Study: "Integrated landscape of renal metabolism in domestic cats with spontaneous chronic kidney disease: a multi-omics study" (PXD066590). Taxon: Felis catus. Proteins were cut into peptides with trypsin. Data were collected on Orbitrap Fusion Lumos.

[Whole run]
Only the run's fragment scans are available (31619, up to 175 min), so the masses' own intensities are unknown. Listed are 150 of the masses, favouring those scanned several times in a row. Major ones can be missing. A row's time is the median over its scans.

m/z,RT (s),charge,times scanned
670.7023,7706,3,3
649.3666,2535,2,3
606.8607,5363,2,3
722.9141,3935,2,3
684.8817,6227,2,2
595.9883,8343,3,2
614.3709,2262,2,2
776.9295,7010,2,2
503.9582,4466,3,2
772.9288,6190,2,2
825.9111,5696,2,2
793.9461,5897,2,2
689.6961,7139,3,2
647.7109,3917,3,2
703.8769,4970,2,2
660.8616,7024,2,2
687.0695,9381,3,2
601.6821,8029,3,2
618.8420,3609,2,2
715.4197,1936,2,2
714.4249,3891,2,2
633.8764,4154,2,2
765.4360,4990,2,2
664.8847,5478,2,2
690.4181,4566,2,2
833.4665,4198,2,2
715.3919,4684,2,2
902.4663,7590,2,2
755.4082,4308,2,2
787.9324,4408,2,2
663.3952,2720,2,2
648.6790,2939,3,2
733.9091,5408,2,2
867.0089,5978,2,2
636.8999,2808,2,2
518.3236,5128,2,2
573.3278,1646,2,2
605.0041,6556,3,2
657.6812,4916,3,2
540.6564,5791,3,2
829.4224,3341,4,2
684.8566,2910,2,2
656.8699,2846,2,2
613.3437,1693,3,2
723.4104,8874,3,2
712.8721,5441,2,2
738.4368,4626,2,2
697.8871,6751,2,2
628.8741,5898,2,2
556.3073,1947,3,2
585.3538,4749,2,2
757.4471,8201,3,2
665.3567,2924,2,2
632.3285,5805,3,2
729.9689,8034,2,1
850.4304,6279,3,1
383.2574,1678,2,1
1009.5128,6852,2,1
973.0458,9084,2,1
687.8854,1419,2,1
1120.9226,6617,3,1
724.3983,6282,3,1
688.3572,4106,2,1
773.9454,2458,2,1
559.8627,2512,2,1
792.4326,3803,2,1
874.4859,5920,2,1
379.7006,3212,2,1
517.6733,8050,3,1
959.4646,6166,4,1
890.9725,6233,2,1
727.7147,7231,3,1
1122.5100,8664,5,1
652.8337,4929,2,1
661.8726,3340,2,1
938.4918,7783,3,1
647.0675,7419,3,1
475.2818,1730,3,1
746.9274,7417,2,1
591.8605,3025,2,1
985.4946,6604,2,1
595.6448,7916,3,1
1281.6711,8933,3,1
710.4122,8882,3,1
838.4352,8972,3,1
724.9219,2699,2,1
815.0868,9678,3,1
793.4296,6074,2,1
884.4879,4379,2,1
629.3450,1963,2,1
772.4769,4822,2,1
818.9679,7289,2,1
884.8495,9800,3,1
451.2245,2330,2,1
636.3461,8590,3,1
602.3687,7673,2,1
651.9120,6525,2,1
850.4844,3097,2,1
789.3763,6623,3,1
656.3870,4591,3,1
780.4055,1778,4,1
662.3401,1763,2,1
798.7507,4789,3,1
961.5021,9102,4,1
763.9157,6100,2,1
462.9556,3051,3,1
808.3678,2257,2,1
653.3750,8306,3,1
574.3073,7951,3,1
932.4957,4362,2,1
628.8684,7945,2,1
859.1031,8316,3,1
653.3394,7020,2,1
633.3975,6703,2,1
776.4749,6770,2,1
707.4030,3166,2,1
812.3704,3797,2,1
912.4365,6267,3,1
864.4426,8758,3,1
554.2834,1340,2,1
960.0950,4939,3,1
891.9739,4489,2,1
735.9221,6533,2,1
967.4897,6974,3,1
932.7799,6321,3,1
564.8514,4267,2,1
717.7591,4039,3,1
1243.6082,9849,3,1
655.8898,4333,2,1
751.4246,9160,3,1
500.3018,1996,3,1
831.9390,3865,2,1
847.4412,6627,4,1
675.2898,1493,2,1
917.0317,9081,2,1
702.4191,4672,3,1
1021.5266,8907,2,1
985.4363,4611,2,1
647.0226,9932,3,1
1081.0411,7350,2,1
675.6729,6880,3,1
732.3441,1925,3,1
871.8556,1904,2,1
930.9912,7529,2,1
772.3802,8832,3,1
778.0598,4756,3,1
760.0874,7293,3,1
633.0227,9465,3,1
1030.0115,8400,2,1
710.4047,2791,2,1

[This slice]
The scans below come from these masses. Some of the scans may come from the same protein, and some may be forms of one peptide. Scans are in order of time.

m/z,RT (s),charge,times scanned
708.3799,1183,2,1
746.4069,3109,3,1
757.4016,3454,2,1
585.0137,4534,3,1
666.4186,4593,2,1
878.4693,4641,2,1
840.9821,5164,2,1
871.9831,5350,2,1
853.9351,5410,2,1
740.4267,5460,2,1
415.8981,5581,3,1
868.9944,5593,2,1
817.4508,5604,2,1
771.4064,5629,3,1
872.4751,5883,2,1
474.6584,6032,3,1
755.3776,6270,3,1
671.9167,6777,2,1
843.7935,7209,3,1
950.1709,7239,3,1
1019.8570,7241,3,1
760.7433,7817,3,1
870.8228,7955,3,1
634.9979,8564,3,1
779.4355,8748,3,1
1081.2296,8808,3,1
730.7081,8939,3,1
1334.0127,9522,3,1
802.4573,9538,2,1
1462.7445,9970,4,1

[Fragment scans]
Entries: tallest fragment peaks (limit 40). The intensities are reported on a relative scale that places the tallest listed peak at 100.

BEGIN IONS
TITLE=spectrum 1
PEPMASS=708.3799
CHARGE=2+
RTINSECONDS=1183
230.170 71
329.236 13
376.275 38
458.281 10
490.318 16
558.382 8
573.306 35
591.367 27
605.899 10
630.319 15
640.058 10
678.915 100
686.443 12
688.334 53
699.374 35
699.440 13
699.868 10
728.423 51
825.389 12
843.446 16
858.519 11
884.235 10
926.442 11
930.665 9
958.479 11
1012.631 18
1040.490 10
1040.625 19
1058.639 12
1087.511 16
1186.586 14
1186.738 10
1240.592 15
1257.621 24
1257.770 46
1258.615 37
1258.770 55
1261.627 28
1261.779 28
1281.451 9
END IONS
Ion assignments: 230.170 is tag ion | 329.236 is b1+ | 376.275 is y1+ | 458.281 is b2+ | 490.318 is y2+ | 573.306 is b3+ | 591.367 is y3+ | 688.334 is b4+ | 699.374 is precursor-H2O++ | 699.868 is precursor-NH3++ | 728.423 is y4+ | 825.389 is b5+ | 843.446 is y5+ | 926.442 is b6+ | 958.479 is y6+ | 1040.490 is b7+ | 1087.511 is y7+
Possible peptides:
  [TMT6plex]-VEDDHTNK[TMT6plex]	99%
From: Thioesterase domain-containing protein (ACOT13, A0ABI7ZDU6)

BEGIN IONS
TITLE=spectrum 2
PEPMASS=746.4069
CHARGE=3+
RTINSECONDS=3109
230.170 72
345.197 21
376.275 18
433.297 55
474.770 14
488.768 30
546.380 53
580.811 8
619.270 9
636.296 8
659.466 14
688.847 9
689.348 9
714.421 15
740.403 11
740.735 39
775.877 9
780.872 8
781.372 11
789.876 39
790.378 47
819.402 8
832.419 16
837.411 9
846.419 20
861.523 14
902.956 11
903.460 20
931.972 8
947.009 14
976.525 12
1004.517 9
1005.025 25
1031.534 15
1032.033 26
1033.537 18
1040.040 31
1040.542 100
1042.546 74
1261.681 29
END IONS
Ion assignments: 230.170 is tag ion | 376.275 is y1+ | 433.297 is y2+ | 546.380 is y3+ | 740.403 is precursor-H2O+++ | 740.735 is precursor-NH3+++ | 781.372 is y12-H2O++ | 790.378 is y12++ | 837.411 is b11-H2O++ | 846.419 is b11++ | 902.956 is b12++ | 903.460 is b12++ M+1
Possible peptides:
  [TMT6plex]-K[TMT6plex]AC[Carbamidomethyl]APIGC[Carbamidomethyl]MEDLGK[TMT6plex]	55%
From: 5-azacytidine-induced protein 2 (AZI2, A0ABI7XAN3), if the peptide is right

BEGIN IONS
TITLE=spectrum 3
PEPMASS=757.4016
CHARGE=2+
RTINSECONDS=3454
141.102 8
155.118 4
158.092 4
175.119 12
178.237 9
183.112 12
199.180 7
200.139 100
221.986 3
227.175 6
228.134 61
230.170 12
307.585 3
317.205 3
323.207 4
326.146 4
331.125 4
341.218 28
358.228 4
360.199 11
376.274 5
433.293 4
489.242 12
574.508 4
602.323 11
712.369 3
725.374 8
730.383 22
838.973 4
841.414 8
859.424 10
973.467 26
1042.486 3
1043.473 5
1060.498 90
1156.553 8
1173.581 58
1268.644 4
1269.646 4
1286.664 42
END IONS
Ion assignments: 158.092 is y1-NH3+ | 175.119 is y1+ | 199.180 is int. IL-CO | 200.139 is a2+ | 227.175 is int. IL | 228.134 is b2+ | 323.207 is b3-H2O+ | 331.125 is int. SNE | 341.218 is b3+ | 360.199 is y3+ | 489.242 is y4+ | 602.323 is y5+ | 712.369 is y6-H2O+ | 730.383 is y6+ | 841.414 is y7-H2O+ | 859.424 is y7+ | 973.467 is y8+ | 1042.486 is y9-H2O+ | 1043.473 is y9-NH3+ | 1060.498 is y9+ | 1156.553 is y10-NH3+ | 1173.581 is y10+ | 1268.644 is b11+ | 1269.646 is y11-NH3+ | 1286.664 is y11+
Possible peptides:
  NILLSNEQLENAR	99%
From: Sideroflexin-1 (SFXN1, A0ABI7ZSE8)

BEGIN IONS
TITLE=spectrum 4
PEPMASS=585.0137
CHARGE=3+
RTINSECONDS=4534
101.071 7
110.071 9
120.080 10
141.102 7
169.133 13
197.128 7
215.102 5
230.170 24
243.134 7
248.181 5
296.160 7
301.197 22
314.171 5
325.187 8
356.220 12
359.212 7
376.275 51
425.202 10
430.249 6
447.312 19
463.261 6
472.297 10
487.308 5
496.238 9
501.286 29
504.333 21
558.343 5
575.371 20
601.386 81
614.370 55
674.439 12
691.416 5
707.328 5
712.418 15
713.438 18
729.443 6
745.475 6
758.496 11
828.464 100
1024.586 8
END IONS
Ion assignments: 101.071 is imm Q | 169.133 is int. PV-CO | 197.128 is int. PV | 215.102 is int. VD | 230.170 is tag ion | 301.197 is y3++ | 325.187 is int. PVQ | 359.212 is b1+ | 376.275 is y1+ | 430.249 is b2+ | 487.308 is y2-NH3+ | 501.286 is b3+ | 504.333 is y2+ | 601.386 is y3+ | 614.370 is b4+ | 712.418 is y4-NH3+ | 713.438 is b5+ | 729.443 is y4+ | 828.464 is b6+ | 1024.586 is b8+
Possible peptides:
  [TMT6plex]-EAAIVDPVQPQK[TMT6plex]	99%
From: Hydroxyacylglutathione hydrolase, mitochondrial (IGFALS, A0ABI7WDT4)

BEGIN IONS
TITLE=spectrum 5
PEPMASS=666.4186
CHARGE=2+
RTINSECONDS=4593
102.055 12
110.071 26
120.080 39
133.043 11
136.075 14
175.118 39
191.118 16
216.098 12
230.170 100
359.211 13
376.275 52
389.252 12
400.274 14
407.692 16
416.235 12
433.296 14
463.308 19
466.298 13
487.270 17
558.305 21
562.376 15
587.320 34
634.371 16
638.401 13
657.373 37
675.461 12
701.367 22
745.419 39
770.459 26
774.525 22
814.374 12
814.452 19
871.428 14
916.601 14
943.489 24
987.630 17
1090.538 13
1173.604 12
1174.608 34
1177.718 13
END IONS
Ion assignments: 230.170 is tag ion | 376.275 is y1+ | 416.235 is b2+ | 463.308 is y2+ | 487.270 is b3+ | 558.305 is b4+ | 562.376 is y3+ | 657.373 is b5+ | 675.461 is y4+ | 770.459 is b6+ | 774.525 is y5+ | 916.601 is y7+ | 987.630 is y8+
Possible peptides:
  [TMT6plex]-DAAAVLVSK[TMT6plex]	99%
From: Tubulin-specific chaperone D (TBCD, A0ABI7WK70)

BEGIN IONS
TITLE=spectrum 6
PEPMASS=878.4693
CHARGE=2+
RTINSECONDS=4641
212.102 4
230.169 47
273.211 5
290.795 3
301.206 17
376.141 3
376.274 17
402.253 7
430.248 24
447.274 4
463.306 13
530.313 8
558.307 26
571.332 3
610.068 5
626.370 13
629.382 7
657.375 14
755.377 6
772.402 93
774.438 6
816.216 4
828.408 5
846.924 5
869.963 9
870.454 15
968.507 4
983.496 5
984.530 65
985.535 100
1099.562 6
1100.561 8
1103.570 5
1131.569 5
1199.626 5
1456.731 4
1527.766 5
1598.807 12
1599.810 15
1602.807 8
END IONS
Ion assignments: 212.102 is int. PN | 230.169 is tag ion | 273.211 is a1+ | 301.206 is b1+ | 376.274 is y1+ | 402.253 is a2+ | 430.248 is b2+ | 463.306 is y2+ | 530.313 is a3+ | 558.307 is b3+ | 626.370 is y3+ | 629.382 is a4+ | 657.375 is b4+ | 755.377 is b5-NH3+ | 772.402 is b5+ | 870.454 is y5-NH3+ | 983.496 is b7+ | 984.530 is y6+ | 1099.562 is y7+ | 1100.561 is y7+ M+1
Possible peptides:
  [TMT6plex]-AEQVDPNFYSK[TMT6plex]	99%
From: Regulator of microtubule dynamics protein 1 (RMDN1, A0ABI7YKP8)

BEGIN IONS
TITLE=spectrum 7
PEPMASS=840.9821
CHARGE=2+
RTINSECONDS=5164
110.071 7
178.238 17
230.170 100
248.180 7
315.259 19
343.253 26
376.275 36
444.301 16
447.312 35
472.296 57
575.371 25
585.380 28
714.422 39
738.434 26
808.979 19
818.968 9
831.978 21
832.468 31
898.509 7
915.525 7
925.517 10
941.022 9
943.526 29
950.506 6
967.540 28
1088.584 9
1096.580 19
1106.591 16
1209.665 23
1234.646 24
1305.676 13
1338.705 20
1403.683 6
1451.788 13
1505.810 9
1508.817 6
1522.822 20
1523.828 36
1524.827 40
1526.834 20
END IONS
Ion assignments: 230.170 is tag ion | 315.259 is a1+ | 343.253 is b1+ | 376.275 is y1+ | 444.301 is a2+ | 447.312 is y2+ | 472.296 is b2+ | 575.371 is y3+ | 585.380 is b3+ | 714.422 is b4+ | 738.434 is y4+ | 831.978 is precursor-H2O++ | 832.468 is precursor-NH3++ | 925.517 is b6-H2O+ | 943.526 is b6+ | 950.506 is y6-NH3+ | 967.540 is y6+ | 1088.584 is b7-H2O+ | 1096.580 is y7+ | 1106.591 is b7+ | 1209.665 is y8+ | 1234.646 is b8+ | 1305.676 is b9+ | 1338.705 is y9+
Possible peptides:
  [TMT6plex]-LELEQTYQAK[TMT6plex]	99%
From: Lamin B2 (LMNB2, A0ABI7YKX7)

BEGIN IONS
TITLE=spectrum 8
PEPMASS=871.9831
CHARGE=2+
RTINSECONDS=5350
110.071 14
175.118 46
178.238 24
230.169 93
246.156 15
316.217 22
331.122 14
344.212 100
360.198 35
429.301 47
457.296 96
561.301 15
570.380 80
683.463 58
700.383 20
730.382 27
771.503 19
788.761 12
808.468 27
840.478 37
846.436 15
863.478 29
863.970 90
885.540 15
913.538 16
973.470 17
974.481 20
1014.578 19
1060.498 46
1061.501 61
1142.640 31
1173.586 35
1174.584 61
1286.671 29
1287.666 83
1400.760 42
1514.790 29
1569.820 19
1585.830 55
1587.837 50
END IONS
Relative to scan 3, the neutral mass is about 229.16 Da heavier. Shared peaks include scan 3's y1+, y3+, y6+, y8+, y9+, y10+ and y11+. Shifted by that mass: that scan's b2+ to 457.296, b3+ to 570.380.
Ion assignments: 175.118 is y1+ | 230.169 is tag ion | 246.156 is y2+ | 316.217 is a1+ | 331.122 is int. SNE | 344.212 is b1+ | 360.198 is y3+ | 429.301 is a2+ | 457.296 is b2+ | 570.380 is b3+ | 683.463 is b4+ | 700.383 is y12++ | 730.382 is y6+ | 973.470 is y8+ | 974.481 is y8+ M+1 | 1060.498 is y9+ | 1061.501 is y9+ M+1 | 1173.586 is y10+ | 1286.671 is y11+
Possible peptides:
  [TMT6plex]-NILLSNEQLENAR	99%
From: Sideroflexin-1 (SFXN1, A0ABI7ZSE8)

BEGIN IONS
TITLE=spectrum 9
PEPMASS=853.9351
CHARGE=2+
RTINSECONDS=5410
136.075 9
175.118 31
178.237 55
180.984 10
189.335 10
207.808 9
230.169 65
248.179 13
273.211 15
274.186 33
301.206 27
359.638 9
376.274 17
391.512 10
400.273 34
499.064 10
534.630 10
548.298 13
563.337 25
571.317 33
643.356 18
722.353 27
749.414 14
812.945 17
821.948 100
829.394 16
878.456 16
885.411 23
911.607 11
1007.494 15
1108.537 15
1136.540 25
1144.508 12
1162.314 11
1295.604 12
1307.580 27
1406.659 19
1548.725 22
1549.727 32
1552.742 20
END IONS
Ion assignments: 136.075 is imm Y | 175.118 is y1+ | 230.169 is tag ion | 273.211 is a1+ | 274.186 is y2+ | 301.206 is b1+ | 400.273 is b2+ | 563.337 is b3+ | 571.317 is y5+ | 749.414 is b4+ | 829.394 is y7+ | 878.456 is b5+ | 1007.494 is b6+ | 1108.537 is a7+ | 1136.540 is b7+ | 1307.580 is y10+ | 1406.659 is y11+
Possible peptides:
  [TMT6plex]-AVYWEEEPAEVR	99%
From: DDHD domain-containing protein (SEC23IP, A0ABI7X0V6)

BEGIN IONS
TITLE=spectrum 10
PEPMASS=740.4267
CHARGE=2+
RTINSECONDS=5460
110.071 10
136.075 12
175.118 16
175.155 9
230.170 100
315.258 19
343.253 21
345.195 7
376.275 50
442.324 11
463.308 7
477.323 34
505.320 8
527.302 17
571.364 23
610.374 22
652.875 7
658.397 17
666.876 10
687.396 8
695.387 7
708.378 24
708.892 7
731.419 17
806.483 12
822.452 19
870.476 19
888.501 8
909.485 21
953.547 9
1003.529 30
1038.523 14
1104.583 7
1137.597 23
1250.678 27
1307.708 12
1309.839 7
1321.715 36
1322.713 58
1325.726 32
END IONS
Ion assignments: 230.170 is tag ion | 315.258 is a1+ | 343.253 is b1+ | 376.275 is y1+ | 442.324 is b2+ | 463.308 is y2+ | 571.364 is b3+ | 610.374 is y3+ | 658.397 is b4+ | 708.378 is y4-NH3+ | 731.419 is precursor-H2O++ | 822.452 is y5+ | 870.476 is b6+ | 909.485 is y6+ | 1038.523 is y7+ | 1104.583 is b8+ | 1137.597 is y8+
Possible peptides:
  [TMT6plex]-IVESPDFSK[TMT6plex]	99%
From: DDHD domain-containing protein (SEC23IP, A0ABI7X0V6)

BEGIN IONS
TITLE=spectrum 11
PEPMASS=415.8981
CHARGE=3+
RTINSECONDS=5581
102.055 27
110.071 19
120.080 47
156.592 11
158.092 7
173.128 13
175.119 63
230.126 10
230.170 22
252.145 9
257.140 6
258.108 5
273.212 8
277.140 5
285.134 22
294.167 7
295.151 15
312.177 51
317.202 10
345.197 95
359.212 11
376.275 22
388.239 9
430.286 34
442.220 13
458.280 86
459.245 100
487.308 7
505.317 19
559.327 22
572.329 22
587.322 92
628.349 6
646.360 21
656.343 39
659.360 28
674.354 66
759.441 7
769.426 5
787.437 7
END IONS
Ion assignments: 102.055 is imm E | 110.071 is imm H | 120.080 is imm F | 156.592 is y2++ | 158.092 is y1-NH3+ | 175.119 is y1+ | 230.126 is y3++ | 230.170 is tag ion | 257.140 is int. FH-CO | 285.134 is int. FH | 294.167 is y2-H2O+ | 295.151 is y2-NH3+ | 312.177 is y2+ | 317.202 is a1+ | 345.197 is b1+ | 430.286 is a2+ | 442.220 is y3-NH3+ | 458.280 is b2+ | 459.245 is y3+ | 559.327 is a3+ | 572.329 is y4+ | 587.322 is b3+ | 646.360 is a4+ | 656.343 is b4-H2O+ | 659.360 is y5+ | 674.354 is b4+ | 759.441 is a5+ | 769.426 is b5-H2O+ | 787.437 is b5+
Possible peptides:
  [TMT6plex]-DLESLFHR	99%
From: Lamin B2 (LMNB2, A0ABI7YKX7)

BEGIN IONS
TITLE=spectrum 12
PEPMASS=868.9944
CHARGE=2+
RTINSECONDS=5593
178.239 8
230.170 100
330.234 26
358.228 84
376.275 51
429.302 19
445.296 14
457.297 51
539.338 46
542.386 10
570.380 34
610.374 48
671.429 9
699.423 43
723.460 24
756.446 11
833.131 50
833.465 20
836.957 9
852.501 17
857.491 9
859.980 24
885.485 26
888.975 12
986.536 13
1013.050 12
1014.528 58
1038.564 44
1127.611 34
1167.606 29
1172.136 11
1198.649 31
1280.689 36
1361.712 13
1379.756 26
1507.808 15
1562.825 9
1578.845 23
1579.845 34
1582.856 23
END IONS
Ion assignments: 230.170 is tag ion | 330.234 is a1+ | 358.228 is b1+ | 376.275 is y1+ | 429.302 is a2+ | 457.297 is b2+ | 539.338 is y2+ | 542.386 is a3+ | 570.380 is b3+ | 610.374 is y3+ | 671.429 is a4+ | 699.423 is b4+ | 723.460 is y4+ | 756.446 is b5+ | 852.501 is y5+ | 857.491 is a6+ | 859.980 is precursor-H2O++ | 885.485 is b6+ | 986.536 is a7+ | 1014.528 is b7+ | 1038.564 is y7+ | 1127.611 is b8+ | 1167.606 is y8+ | 1198.649 is b9+ | 1280.689 is y9+ | 1361.712 is b10+ | 1379.756 is y10+
Possible peptides:
  [TMT6plex]-QVLEGEEIAYK[TMT6plex]	99%
From: Lamin B2 (LMNB2, A0ABI7YKX7)

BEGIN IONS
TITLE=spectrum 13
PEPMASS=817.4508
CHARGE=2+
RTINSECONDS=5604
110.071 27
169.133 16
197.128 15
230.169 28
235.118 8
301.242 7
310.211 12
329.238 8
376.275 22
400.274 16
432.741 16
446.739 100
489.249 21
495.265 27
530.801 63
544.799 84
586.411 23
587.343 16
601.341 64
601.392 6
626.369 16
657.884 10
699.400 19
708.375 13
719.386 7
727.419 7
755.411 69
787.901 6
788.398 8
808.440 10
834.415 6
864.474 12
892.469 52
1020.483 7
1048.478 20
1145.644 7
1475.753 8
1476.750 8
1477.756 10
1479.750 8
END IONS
Ion assignments: 230.169 is tag ion | 376.275 is y1+ | 489.249 is b3+ | 586.411 is y3+ | 788.398 is b6+ | 808.440 is precursor-H2O++ | 1020.483 is a8+ | 1048.478 is b8+ | 1145.644 is y8+
Possible peptides:
  [TMT6plex]-SGDLGEMEPLK[TMT6plex]	90%
From: Catenin delta 1 (CTNND1, A0ABI8A073)

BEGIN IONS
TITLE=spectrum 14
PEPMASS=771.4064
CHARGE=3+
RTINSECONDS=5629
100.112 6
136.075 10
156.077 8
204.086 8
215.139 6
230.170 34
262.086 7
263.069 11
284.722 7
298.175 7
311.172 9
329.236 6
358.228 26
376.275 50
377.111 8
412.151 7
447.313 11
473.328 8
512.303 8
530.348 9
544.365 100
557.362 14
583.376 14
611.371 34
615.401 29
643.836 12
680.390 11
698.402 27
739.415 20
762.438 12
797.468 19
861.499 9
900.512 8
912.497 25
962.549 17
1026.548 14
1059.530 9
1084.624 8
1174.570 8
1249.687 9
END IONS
Ion assignments: 136.075 is imm Y | 215.139 is int. IT | 230.170 is tag ion | 262.086 is int. M[Oxidation]N | 263.069 is int. DM[Oxidation] | 358.228 is b2+ | 376.275 is y1+ | 377.111 is int. DM[Oxidation]N | 412.151 is int. TYM[Oxidation] | 447.313 is y2+ | 512.303 is b4+ | 544.365 is y3+ | 583.376 is a5+ | 611.371 is b5+ | 615.401 is y4+ | 680.390 is b6-H2O+ | 698.402 is b6+ | 762.438 is y5+ | 797.468 is b7+ | 861.499 is y6-CH4SO+ | 912.497 is b8+ | 962.549 is y7-CH4SO+ | 1026.548 is y7+ | 1059.530 is b9+
Possible peptides:
  [TMT6plex]-GAPGVSVDM[Oxidation]NITYM[Oxidation]APAK[TMT6plex]	99%
From: Thioesterase domain-containing protein (ACOT13, A0ABI7ZDU6)

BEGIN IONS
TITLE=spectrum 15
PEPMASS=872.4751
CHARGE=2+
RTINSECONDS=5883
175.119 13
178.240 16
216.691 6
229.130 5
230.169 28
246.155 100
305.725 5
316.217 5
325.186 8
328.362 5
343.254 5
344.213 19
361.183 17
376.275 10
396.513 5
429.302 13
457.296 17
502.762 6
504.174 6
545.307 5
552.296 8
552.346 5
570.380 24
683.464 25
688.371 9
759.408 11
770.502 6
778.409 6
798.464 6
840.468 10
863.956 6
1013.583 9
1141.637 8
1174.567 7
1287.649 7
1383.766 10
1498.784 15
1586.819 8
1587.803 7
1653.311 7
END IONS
Compared with scan 8, this peptide measures about 0.98 Da heavier. Recurring here: scan 8's b1+, b2+, b3+, b4+, y1+ and y2+. Moved by the same mass: that scan's y3+ to 361.183, y10+ to 1174.567, y11+ to 1287.649.
Ion assignments: 175.119 is y1+ | 229.130 is y2-NH3+ | 230.169 is tag ion | 246.155 is y2+ | 316.217 is a1+ | 344.213 is b1+ | 361.183 is y3+ | 429.302 is a2+ | 457.296 is b2+ | 570.380 is b3+ | 683.464 is b4+ | 770.502 is b5+ | 863.956 is precursor-NH3++ | 1013.583 is b7+ | 1141.637 is b8+ | 1174.567 is y10+ | 1287.649 is y11+ | 1383.766 is b10+ | 1498.784 is b11+
Possible peptides:
  [TMT6plex]-NILLSNEQLEN[Deamidated]AR	99%
From: Sideroflexin-1 (SFXN1, A0ABI7ZSE8)

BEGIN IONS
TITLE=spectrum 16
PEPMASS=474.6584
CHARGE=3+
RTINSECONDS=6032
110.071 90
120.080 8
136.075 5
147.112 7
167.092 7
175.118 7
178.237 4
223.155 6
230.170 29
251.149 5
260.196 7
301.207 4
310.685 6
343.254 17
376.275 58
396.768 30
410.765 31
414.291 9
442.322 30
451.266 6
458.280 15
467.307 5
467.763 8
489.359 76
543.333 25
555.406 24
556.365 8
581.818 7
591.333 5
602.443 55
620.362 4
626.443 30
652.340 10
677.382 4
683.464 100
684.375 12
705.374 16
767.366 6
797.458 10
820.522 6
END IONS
Ion assignments: 110.071 is imm H | 223.155 is int. HL-CO | 230.170 is tag ion | 251.149 is int. HL | 343.254 is b1+ | 376.275 is y1+ | 410.765 is b6++ | 442.322 is b2+ | 467.307 is b7++ | 489.359 is y2+ | 555.406 is b3+ | 602.443 is y3+ | 626.443 is b4+ | 683.464 is b5+ | 820.522 is b6+
Possible peptides:
  [TMT6plex]-LVIAGHLLK[TMT6plex]	99%
From: short-chain acyl-CoA dehydrogenase (ACADS, A0ABI7YVR7)

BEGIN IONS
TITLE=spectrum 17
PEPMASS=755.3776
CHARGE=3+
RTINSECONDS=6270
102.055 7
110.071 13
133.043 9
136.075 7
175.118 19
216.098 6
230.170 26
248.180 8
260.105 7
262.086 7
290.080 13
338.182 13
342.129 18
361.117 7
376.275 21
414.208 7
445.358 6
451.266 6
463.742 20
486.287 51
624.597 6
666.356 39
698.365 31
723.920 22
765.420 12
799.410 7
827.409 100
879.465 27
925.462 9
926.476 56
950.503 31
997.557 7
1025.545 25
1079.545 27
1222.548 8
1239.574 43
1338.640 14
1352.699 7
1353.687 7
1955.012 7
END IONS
Ion assignments: 102.055 is imm E | 133.043 is imm C(cam) | 136.075 is imm Y | 175.118 is y1+ | 216.098 is int. SQ | 230.170 is tag ion | 260.105 is int. VC[Carbamidomethyl] | 262.086 is int. C[Carbamidomethyl]E-CO | 290.080 is int. C[Carbamidomethyl]E | 338.182 is y2+ | 342.129 is int. PDE | 361.117 is int. C[Carbamidomethyl]EA | 451.266 is y3+ | 486.287 is b4+ | 666.356 is y5+ | 698.365 is b6+ | 765.420 is y6+ | 799.410 is a7+ | 827.409 is b7+ | 879.465 is y7+ | 926.476 is b8+ | 950.503 is y8+ | 1025.545 is b9+ | 1079.545 is y9+ | 1222.548 is y10-NH3+ | 1239.574 is y10+ | 1338.640 is y11+
Possible peptides:
  [TMT6plex]-AGGAPDEVVC[Carbamidomethyl]EANVSQIYR	99%
From: Tubulin-specific chaperone D (TBCD, A0ABI7WK70)

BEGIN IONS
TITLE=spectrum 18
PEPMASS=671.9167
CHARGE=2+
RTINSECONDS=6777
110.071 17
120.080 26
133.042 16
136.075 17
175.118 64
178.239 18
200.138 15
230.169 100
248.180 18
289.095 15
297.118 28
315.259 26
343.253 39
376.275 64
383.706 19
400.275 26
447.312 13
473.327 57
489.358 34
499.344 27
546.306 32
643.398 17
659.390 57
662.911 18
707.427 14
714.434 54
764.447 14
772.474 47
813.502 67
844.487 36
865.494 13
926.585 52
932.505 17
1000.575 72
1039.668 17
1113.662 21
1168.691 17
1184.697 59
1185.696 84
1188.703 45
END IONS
Ion assignments: 175.118 is y1+ | 230.169 is tag ion | 315.259 is a1+ | 343.253 is b1+ | 400.275 is b2+ | 499.344 is b3+ | 643.398 is b5+ | 662.911 is precursor-H2O++ | 714.434 is b6+ | 813.502 is b7+ | 844.487 is y8+ | 926.585 is b8+ | 1000.575 is y10+ | 1039.668 is b9+
Possible peptides:
  [TMT6plex]-LGVSGAVLLER	99%
From: Sarcosine dehydrogenase (SARDH, A0ABI7VTS0)

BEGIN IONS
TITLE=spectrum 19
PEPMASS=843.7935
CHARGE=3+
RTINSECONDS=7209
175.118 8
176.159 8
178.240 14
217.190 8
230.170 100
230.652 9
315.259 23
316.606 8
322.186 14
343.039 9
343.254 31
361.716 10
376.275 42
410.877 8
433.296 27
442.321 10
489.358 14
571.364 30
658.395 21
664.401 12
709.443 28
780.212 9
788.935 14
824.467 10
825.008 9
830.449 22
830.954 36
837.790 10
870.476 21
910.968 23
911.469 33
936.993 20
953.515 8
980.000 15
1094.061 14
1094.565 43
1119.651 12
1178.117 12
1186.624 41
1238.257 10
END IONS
Compared with scan 10, the neutral mass is about 1049.52 Da heavier. Recurring here: that scan's b1+, b2+, b3+, b4+, b6+ and y1+.
Ion assignments: 230.170 is tag ion | 315.259 is a1+ | 343.254 is b1+ | 376.275 is y1+ | 433.296 is y2+ | 442.321 is b2+ | 571.364 is b3+ | 658.395 is b4+ | 709.443 is y4+ | 788.935 is b10++ | 824.467 is y5+ | 830.449 is y10++ | 830.954 is y10++ M+1 | 837.790 is precursor-H2O+++ | 870.476 is b6+ | 910.968 is b12++ | 911.469 is b12++ M+1 | 953.515 is y6+ | 980.000 is y13++ | 1094.061 is y15++
Possible peptides:
  [TMT6plex]-IVESPDFSK[TMT6plex]DEDYLGK[TMT6plex]	99%
From: DDHD domain-containing protein (SEC23IP, A0ABI7X0V6)

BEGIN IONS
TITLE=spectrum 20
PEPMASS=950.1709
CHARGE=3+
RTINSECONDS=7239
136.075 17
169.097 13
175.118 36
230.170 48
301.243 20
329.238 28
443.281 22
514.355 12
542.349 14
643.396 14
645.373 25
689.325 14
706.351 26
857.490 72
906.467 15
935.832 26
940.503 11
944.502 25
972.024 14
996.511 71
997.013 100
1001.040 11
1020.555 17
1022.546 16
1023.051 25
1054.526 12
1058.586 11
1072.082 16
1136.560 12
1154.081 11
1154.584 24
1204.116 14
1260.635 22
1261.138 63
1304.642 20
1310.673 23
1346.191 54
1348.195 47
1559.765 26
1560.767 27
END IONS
Ion assignments: 136.075 is imm Y | 169.097 is int. PA | 175.118 is y1+ | 230.170 is tag ion | 301.243 is a1+ | 329.238 is b1+ | 443.281 is b2+ | 514.355 is a3+ | 542.349 is b3+ | 643.396 is b4+ | 645.373 is b9++ | 689.325 is y6-NH3+ | 706.351 is y6+ | 857.490 is b6+ | 906.467 is y8+ | 944.502 is precursor-NH3+++ | 972.024 is b16++ | 996.511 is y18++ | 997.013 is y18++ M+1 | 1020.555 is b7+ | 1022.546 is b17++ | 1023.051 is b17++ M+1 | 1072.082 is b18++ | 1136.560 is y10+ | 1154.081 is y21++ | 1154.584 is y21++ M+1 | 1260.635 is y23++ | 1261.138 is y23++ M+1 | 1304.642 is y12+ | 1559.765 is y15+ | 1560.767 is y15+ M+1
Possible peptides:
  [TMT6plex]-VNVTVDYIRPASPATETVPAFSER	99%
From: Staphylococcal nuclease domain-containing protein (SND1, A0ABI7WSD9)

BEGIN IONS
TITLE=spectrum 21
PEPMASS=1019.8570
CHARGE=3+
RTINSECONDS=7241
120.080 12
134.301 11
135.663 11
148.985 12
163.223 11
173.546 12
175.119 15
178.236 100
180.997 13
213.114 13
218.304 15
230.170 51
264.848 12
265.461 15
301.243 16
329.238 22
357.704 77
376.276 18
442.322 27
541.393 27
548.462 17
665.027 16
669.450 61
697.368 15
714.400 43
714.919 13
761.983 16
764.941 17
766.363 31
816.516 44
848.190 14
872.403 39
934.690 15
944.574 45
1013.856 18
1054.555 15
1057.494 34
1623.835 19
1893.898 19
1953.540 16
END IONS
Ion assignments: 120.080 is imm F | 175.119 is y1+ | 230.170 is tag ion | 301.243 is a1+ | 329.238 is b1+ | 357.704 is y6++ | 442.322 is b2+ | 541.393 is b3+ | 669.450 is b4+ | 697.368 is y6-NH3+ | 714.400 is y6+ | 766.363 is y13++ | 816.516 is b5+ | 872.403 is y15++ | 944.574 is b6+ | 1013.856 is precursor-H2O+++ | 1057.494 is y19++
Possible peptides:
  [TMT6plex]-VIVQFQPSSVPDEWGTTQDGQTRPR	90%
From: DDHD domain-containing protein (SEC23IP, A0ABI7X0V6)

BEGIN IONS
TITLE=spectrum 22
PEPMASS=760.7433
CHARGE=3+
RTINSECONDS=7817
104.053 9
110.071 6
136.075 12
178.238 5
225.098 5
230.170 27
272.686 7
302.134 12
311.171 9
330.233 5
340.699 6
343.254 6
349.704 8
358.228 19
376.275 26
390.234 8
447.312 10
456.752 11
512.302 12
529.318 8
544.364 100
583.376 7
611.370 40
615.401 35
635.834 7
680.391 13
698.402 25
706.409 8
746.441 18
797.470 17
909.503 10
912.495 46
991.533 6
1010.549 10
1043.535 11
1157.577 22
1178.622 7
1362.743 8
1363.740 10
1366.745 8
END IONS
Against scan 14, the neutral mass is about 31.99 Da lighter. The peaks in common include that scan's b5+, b6+, b7+, b8+, y1+, y2+, y3+ and y4+.
Ion assignments: 104.053 is imm M | 136.075 is imm Y | 230.170 is tag ion | 272.686 is y3++ | 302.134 is int. SVD | 330.233 is a2+ | 358.228 is b2+ | 376.275 is y1+ | 447.312 is y2+ | 512.302 is b4+ | 544.364 is y3+ | 583.376 is a5+ | 611.370 is b5+ | 615.401 is y4+ | 680.391 is b6-H2O+ | 698.402 is b6+ | 746.441 is y5+ | 797.470 is b7+ | 909.503 is y6+ | 912.495 is b8+ | 1010.549 is y7+ | 1043.535 is b9+ | 1157.577 is b10+
Possible peptides:
  [TMT6plex]-GAPGVSVDMNITYMAPAK[TMT6plex]	99%
From: Thioesterase domain-containing protein (ACOT13, A0ABI7ZDU6)

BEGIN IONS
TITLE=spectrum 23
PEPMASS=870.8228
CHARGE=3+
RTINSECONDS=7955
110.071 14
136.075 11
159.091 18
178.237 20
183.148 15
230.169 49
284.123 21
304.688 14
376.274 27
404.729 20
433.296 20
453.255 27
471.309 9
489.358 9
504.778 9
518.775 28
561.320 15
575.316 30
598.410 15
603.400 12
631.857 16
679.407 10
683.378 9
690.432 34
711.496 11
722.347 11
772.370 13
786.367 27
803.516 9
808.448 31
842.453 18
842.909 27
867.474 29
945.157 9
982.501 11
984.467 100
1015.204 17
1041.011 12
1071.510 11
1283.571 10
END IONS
Ion assignments: 110.071 is imm H | 230.169 is tag ion | 304.688 is b4++ | 376.274 is y1+ | 404.729 is b6++ | 433.296 is y2+ | 453.255 is b7++ | 471.309 is b3+ | 518.775 is b8++ | 575.316 is b9++ | 603.400 is y4+ | 631.857 is b10++ | 679.407 is b5+ | 683.378 is int. PMIILD | 690.432 is y5+ | 803.516 is y6+ | 808.448 is b6+
Possible peptides:
  [TMT6plex]-AVAHAEPMIILDSETISGIGK[TMT6plex]	99%
From: DUF4592 domain-containing protein (CRACD, A0ABI7VY43)

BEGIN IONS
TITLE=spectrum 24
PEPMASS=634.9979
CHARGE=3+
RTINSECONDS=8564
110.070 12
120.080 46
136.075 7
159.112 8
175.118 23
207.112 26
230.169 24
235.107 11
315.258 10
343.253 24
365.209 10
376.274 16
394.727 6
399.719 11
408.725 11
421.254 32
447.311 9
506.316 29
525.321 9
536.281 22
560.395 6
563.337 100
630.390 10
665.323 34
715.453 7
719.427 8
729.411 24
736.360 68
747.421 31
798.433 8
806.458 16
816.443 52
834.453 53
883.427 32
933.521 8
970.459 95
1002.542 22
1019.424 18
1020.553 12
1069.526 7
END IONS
Ion assignments: 120.080 is imm F | 136.075 is imm Y | 175.118 is y1+ | 207.112 is int. SF-CO | 230.169 is tag ion | 235.107 is int. SF | 315.258 is a1+ | 343.253 is b1+ | 421.254 is y3+ | 506.316 is b2+ | 536.281 is y4+ | 563.337 is b3+ | 665.323 is y5+ | 719.427 is a5+ | 729.411 is b5-H2O+ | 736.360 is y6+ | 747.421 is b5+ | 806.458 is a6+ | 816.443 is b6-H2O+ | 834.453 is b6+ | 883.427 is y7+ | 933.521 is b7+ | 970.459 is y8+ | 1002.542 is b8-H2O+ | 1020.553 is b8+ | 1069.526 is y9+
Possible peptides:
  [TMT6plex]-LYGPSSVSFAEDFVR	99%
From: Serpin H1 (SERPINH1, A0ABI7YBK5)

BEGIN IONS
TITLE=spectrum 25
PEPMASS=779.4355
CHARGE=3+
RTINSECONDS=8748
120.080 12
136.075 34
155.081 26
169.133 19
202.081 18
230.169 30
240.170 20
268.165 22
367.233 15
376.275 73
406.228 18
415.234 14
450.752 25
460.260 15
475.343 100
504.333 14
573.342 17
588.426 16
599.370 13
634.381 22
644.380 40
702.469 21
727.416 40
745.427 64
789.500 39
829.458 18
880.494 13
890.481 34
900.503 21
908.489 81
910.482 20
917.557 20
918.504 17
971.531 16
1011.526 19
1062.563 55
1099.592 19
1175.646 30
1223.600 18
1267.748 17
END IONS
Ion assignments: 120.080 is imm F | 230.169 is tag ion | 376.275 is y1+ | 504.333 is y2+ | 599.370 is b3+ | 829.458 is b5+ | 900.503 is b6+ | 910.482 is y6+ | 971.531 is b7+ | 1011.526 is y7+ | 1099.592 is b8+
Possible peptides:
  [TMT6plex]-QIQTEAAQLLTGFSDQK[TMT6plex]	99%
From: Regulator of microtubule dynamics protein 1 (RMDN1, A0ABI7YKP8)

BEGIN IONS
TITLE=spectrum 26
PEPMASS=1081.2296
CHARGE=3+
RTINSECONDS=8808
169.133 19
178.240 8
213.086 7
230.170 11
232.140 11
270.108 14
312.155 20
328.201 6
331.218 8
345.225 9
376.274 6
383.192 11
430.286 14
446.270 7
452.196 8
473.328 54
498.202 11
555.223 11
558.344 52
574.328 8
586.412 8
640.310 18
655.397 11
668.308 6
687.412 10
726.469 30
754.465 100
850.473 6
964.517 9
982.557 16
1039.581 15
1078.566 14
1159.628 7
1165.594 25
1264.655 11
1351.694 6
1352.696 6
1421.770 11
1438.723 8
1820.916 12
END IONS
Ion assignments: 213.086 is int. PD | 230.170 is tag ion | 232.140 is y2+ | 270.108 is int. GPD | 312.155 is int. PVD | 328.201 is y3-NH3+ | 331.218 is b1+ | 345.225 is y3+ | 383.192 is int. PDGL | 430.286 is b2+ | 446.270 is y4+ | 498.202 is int. PMGPD | 555.223 is int. PMGPDG | 558.344 is b3+ | 574.328 is y5+ | 655.397 is b4+ | 687.412 is y6+ | 726.469 is a5+ | 754.465 is b5+ | 850.473 is y7+ | 964.517 is y8+ | 982.557 is b7+ | 1039.581 is b8+ | 1078.566 is y9+ | 1165.594 is y10+ | 1264.655 is y11+ | 1351.694 is y12+ | 1352.696 is y12+ M+1 | 1421.770 is b12+ | 1438.723 is y13+ | 1820.916 is y17+
Possible peptides:
  [TMT6plex]-TVQPVPMGPDGLPVDASSVSNNYIQTLGR	99%
From: Catenin delta 1 (CTNND1, A0ABI8A073)

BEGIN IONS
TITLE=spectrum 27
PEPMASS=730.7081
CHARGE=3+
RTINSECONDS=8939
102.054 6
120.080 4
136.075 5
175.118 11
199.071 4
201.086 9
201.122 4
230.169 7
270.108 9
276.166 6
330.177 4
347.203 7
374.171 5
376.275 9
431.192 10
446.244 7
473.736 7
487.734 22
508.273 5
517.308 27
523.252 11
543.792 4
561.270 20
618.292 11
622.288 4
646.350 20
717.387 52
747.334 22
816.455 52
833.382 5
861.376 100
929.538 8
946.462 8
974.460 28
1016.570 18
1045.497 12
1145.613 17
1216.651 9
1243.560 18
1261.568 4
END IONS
Ion assignments: 102.054 is imm E | 175.118 is y1+ | 201.086 is int. AE | 201.122 is int. SL | 230.169 is tag ion | 276.166 is y2+ | 330.177 is y3-NH3+ | 347.203 is y3+ | 446.244 is b2+ | 517.308 is y5+ | 561.270 is b3+ | 618.292 is b4+ | 646.350 is y6+ | 717.387 is y7+ | 747.334 is b5+ | 816.455 is y8+ | 833.382 is a6+ | 861.376 is b6+ | 929.538 is y9+ | 946.462 is a7+ | 974.460 is b7+ | 1016.570 is y10+ | 1045.497 is b8+ | 1145.613 is y11+ | 1216.651 is y12+ | 1243.560 is b10-H2O+ | 1261.568 is b10+
Possible peptides:
  [TMT6plex]-DTN[Deamidated]GENIAESLVAEGLATR	99%
From: Staphylococcal nuclease domain-containing protein (SND1, A0ABI7WSD9)

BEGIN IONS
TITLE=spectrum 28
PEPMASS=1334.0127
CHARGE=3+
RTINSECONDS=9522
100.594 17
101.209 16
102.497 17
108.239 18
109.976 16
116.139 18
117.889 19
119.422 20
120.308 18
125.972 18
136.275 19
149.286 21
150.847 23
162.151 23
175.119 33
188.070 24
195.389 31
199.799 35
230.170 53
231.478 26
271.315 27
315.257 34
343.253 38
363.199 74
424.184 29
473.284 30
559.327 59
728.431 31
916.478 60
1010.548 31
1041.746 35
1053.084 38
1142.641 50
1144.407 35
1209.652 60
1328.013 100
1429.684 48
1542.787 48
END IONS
Ion assignments: 175.119 is y1+ | 230.170 is tag ion | 315.257 is a1+ | 343.253 is b1+ | 363.199 is y3+ | 559.327 is b3+ | 916.478 is b6+ | 1010.548 is b16++ | 1142.641 is b8+ | 1209.652 is b20++ | 1328.013 is precursor-H2O+++ | 1429.684 is y25++ | 1542.787 is y27++
Possible peptides:
  [TMT6plex]-LSELEDLLPSRPEVPN[Deamidated]IIGDTEEVELQEFDSTR	80%
From: DnaJ heat shock protein family (Hsp40) member A2 (DNAJA2, A0ABI7W6J3), if the peptide is right

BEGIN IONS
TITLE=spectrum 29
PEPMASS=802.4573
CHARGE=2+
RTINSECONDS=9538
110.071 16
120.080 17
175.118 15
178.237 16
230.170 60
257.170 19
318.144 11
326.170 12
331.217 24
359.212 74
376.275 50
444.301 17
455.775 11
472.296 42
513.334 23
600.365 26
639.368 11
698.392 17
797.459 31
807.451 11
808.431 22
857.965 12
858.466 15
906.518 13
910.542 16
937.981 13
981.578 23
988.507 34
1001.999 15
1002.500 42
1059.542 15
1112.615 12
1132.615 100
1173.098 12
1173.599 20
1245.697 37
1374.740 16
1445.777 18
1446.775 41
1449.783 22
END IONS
Ion assignments: 120.080 is imm F | 175.118 is y1+ | 230.170 is tag ion | 326.170 is int. PEV | 331.217 is a1+ | 359.212 is b1+ | 444.301 is a2+ | 472.296 is b2+ | 698.392 is b4+ | 797.459 is b5+ | 807.451 is y7+ | 906.518 is y8+ | 910.542 is b6+ | 981.578 is b7+ | 1112.615 is b8+ | 1132.615 is y10+ | 1245.697 is y11+
Possible peptides:
  [TMT6plex]-ELPEVIAMLGFR	99%
From: Catenin delta 1 (CTNND1, A0ABI8A073)

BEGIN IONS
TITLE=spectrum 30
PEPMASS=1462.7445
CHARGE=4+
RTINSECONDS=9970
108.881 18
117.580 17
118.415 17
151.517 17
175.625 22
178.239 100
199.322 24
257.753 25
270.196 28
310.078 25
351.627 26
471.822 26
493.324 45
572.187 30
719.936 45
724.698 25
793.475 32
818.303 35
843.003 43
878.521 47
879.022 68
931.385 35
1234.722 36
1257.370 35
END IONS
Ion assignments: none made
Possible peptides: unassigned

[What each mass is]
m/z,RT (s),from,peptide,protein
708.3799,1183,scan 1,[TMT6plex]-VEDDHTNK[TMT6plex],ACOT13
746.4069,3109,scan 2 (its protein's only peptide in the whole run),[TMT6plex]-K[TMT6plex]AC[Carbamidomethyl]APIGC[Carbamidomethyl]MEDLGK[TMT6plex] (uncertain),"AZI2, if the peptide is right (rests on one peptide)"
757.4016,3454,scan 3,NILLSNEQLENAR,SFXN1
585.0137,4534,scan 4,[TMT6plex]-EAAIVDPVQPQK[TMT6plex],IGFALS
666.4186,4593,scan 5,[TMT6plex]-DAAAVLVSK[TMT6plex],TBCD
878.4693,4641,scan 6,[TMT6plex]-AEQVDPNFYSK[TMT6plex],RMDN1
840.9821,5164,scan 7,[TMT6plex]-LELEQTYQAK[TMT6plex],LMNB2
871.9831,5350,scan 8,[TMT6plex]-NILLSNEQLENAR,SFXN1
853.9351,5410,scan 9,[TMT6plex]-AVYWEEEPAEVR,SEC23IP
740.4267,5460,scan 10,[TMT6plex]-IVESPDFSK[TMT6plex],SEC23IP
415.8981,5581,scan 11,[TMT6plex]-DLESLFHR,LMNB2
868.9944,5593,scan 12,[TMT6plex]-QVLEGEEIAYK[TMT6plex],LMNB2
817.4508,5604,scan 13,[TMT6plex]-SGDLGEMEPLK[TMT6plex],CTNND1
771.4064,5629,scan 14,[TMT6plex]-GAPGVSVDM[Oxidation]NITYM[Oxidation]APAK[TMT6plex],ACOT13
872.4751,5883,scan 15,[TMT6plex]-NILLSNEQLEN[Deamidated]AR,SFXN1
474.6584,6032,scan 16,[TMT6plex]-LVIAGHLLK[TMT6plex],ACADS
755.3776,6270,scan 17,[TMT6plex]-AGGAPDEVVC[Carbamidomethyl]EANVSQIYR,TBCD
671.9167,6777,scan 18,[TMT6plex]-LGVSGAVLLER,SARDH
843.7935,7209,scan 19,[TMT6plex]-IVESPDFSK[TMT6plex]DEDYLGK[TMT6plex],SEC23IP
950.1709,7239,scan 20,[TMT6plex]-VNVTVDYIRPASPATETVPAFSER,SND1
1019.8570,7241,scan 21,[TMT6plex]-VIVQFQPSSVPDEWGTTQDGQTRPR,SEC23IP
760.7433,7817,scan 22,[TMT6plex]-GAPGVSVDMNITYMAPAK[TMT6plex],ACOT13
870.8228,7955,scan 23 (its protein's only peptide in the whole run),[TMT6plex]-AVAHAEPMIILDSETISGIGK[TMT6plex],CRACD (rests on one peptide)
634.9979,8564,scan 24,[TMT6plex]-LYGPSSVSFAEDFVR,SERPINH1
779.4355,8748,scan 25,[TMT6plex]-QIQTEAAQLLTGFSDQK[TMT6plex],RMDN1
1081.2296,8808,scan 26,[TMT6plex]-TVQPVPMGPDGLPVDASSVSNNYIQTLGR,CTNND1
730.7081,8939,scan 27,[TMT6plex]-DTN[Deamidated]GENIAESLVAEGLATR,SND1
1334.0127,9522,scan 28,[TMT6plex]-LSELEDLLPSRPEVPN[Deamidated]IIGDTEEVELQEFDSTR (uncertain),"DNAJA2, if the peptide is right"
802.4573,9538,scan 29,[TMT6plex]-ELPEVIAMLGFR,CTNND1
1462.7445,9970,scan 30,not assigned,-

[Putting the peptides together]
- Scans 1, 14 and 22: 2 peptides of Thioesterase domain-containing protein (ACOT13, A0ABI7ZDU6). These scans cover residues 44-51 and 78-95 of its 145 residues.
- Scans 5 and 17: 2 peptides of Tubulin-specific chaperone D (TBCD, A0ABI7WK70). These scans cover residues 205-213 and 833-851 of its 1349 residues.
- Scans 6 and 25: 2 peptides of Regulator of microtubule dynamics protein 1 (RMDN1, A0ABI7YKP8). These scans cover residues 254-264 and 301-317 of its 317 residues.
- Scans 7, 11 and 12: 3 peptides of Lamin B2 (LMNB2, A0ABI7YKX7). These scans cover residues 163-170, 288-297 and 589-599 of its 704 residues.
- Scans 9, 10, 19 and 21: 4 peptides of DDHD domain-containing protein (SEC23IP, A0ABI7X0V6). These scans cover residues 334-345, 402-426 and 929-944 of its 1006 residues.
- Scans 13, 26 and 29: 3 peptides of Catenin delta 1 (CTNND1, A0ABI8A073). These scans cover residues 128-156, 343-354 and 896-906 of its 914 residues.
- Scans 20 and 27: 2 peptides of Staphylococcal nuclease domain-containing protein (SND1, A0ABI7WSD9). These scans cover residues 117-135 and 415-438 of its 910 residues.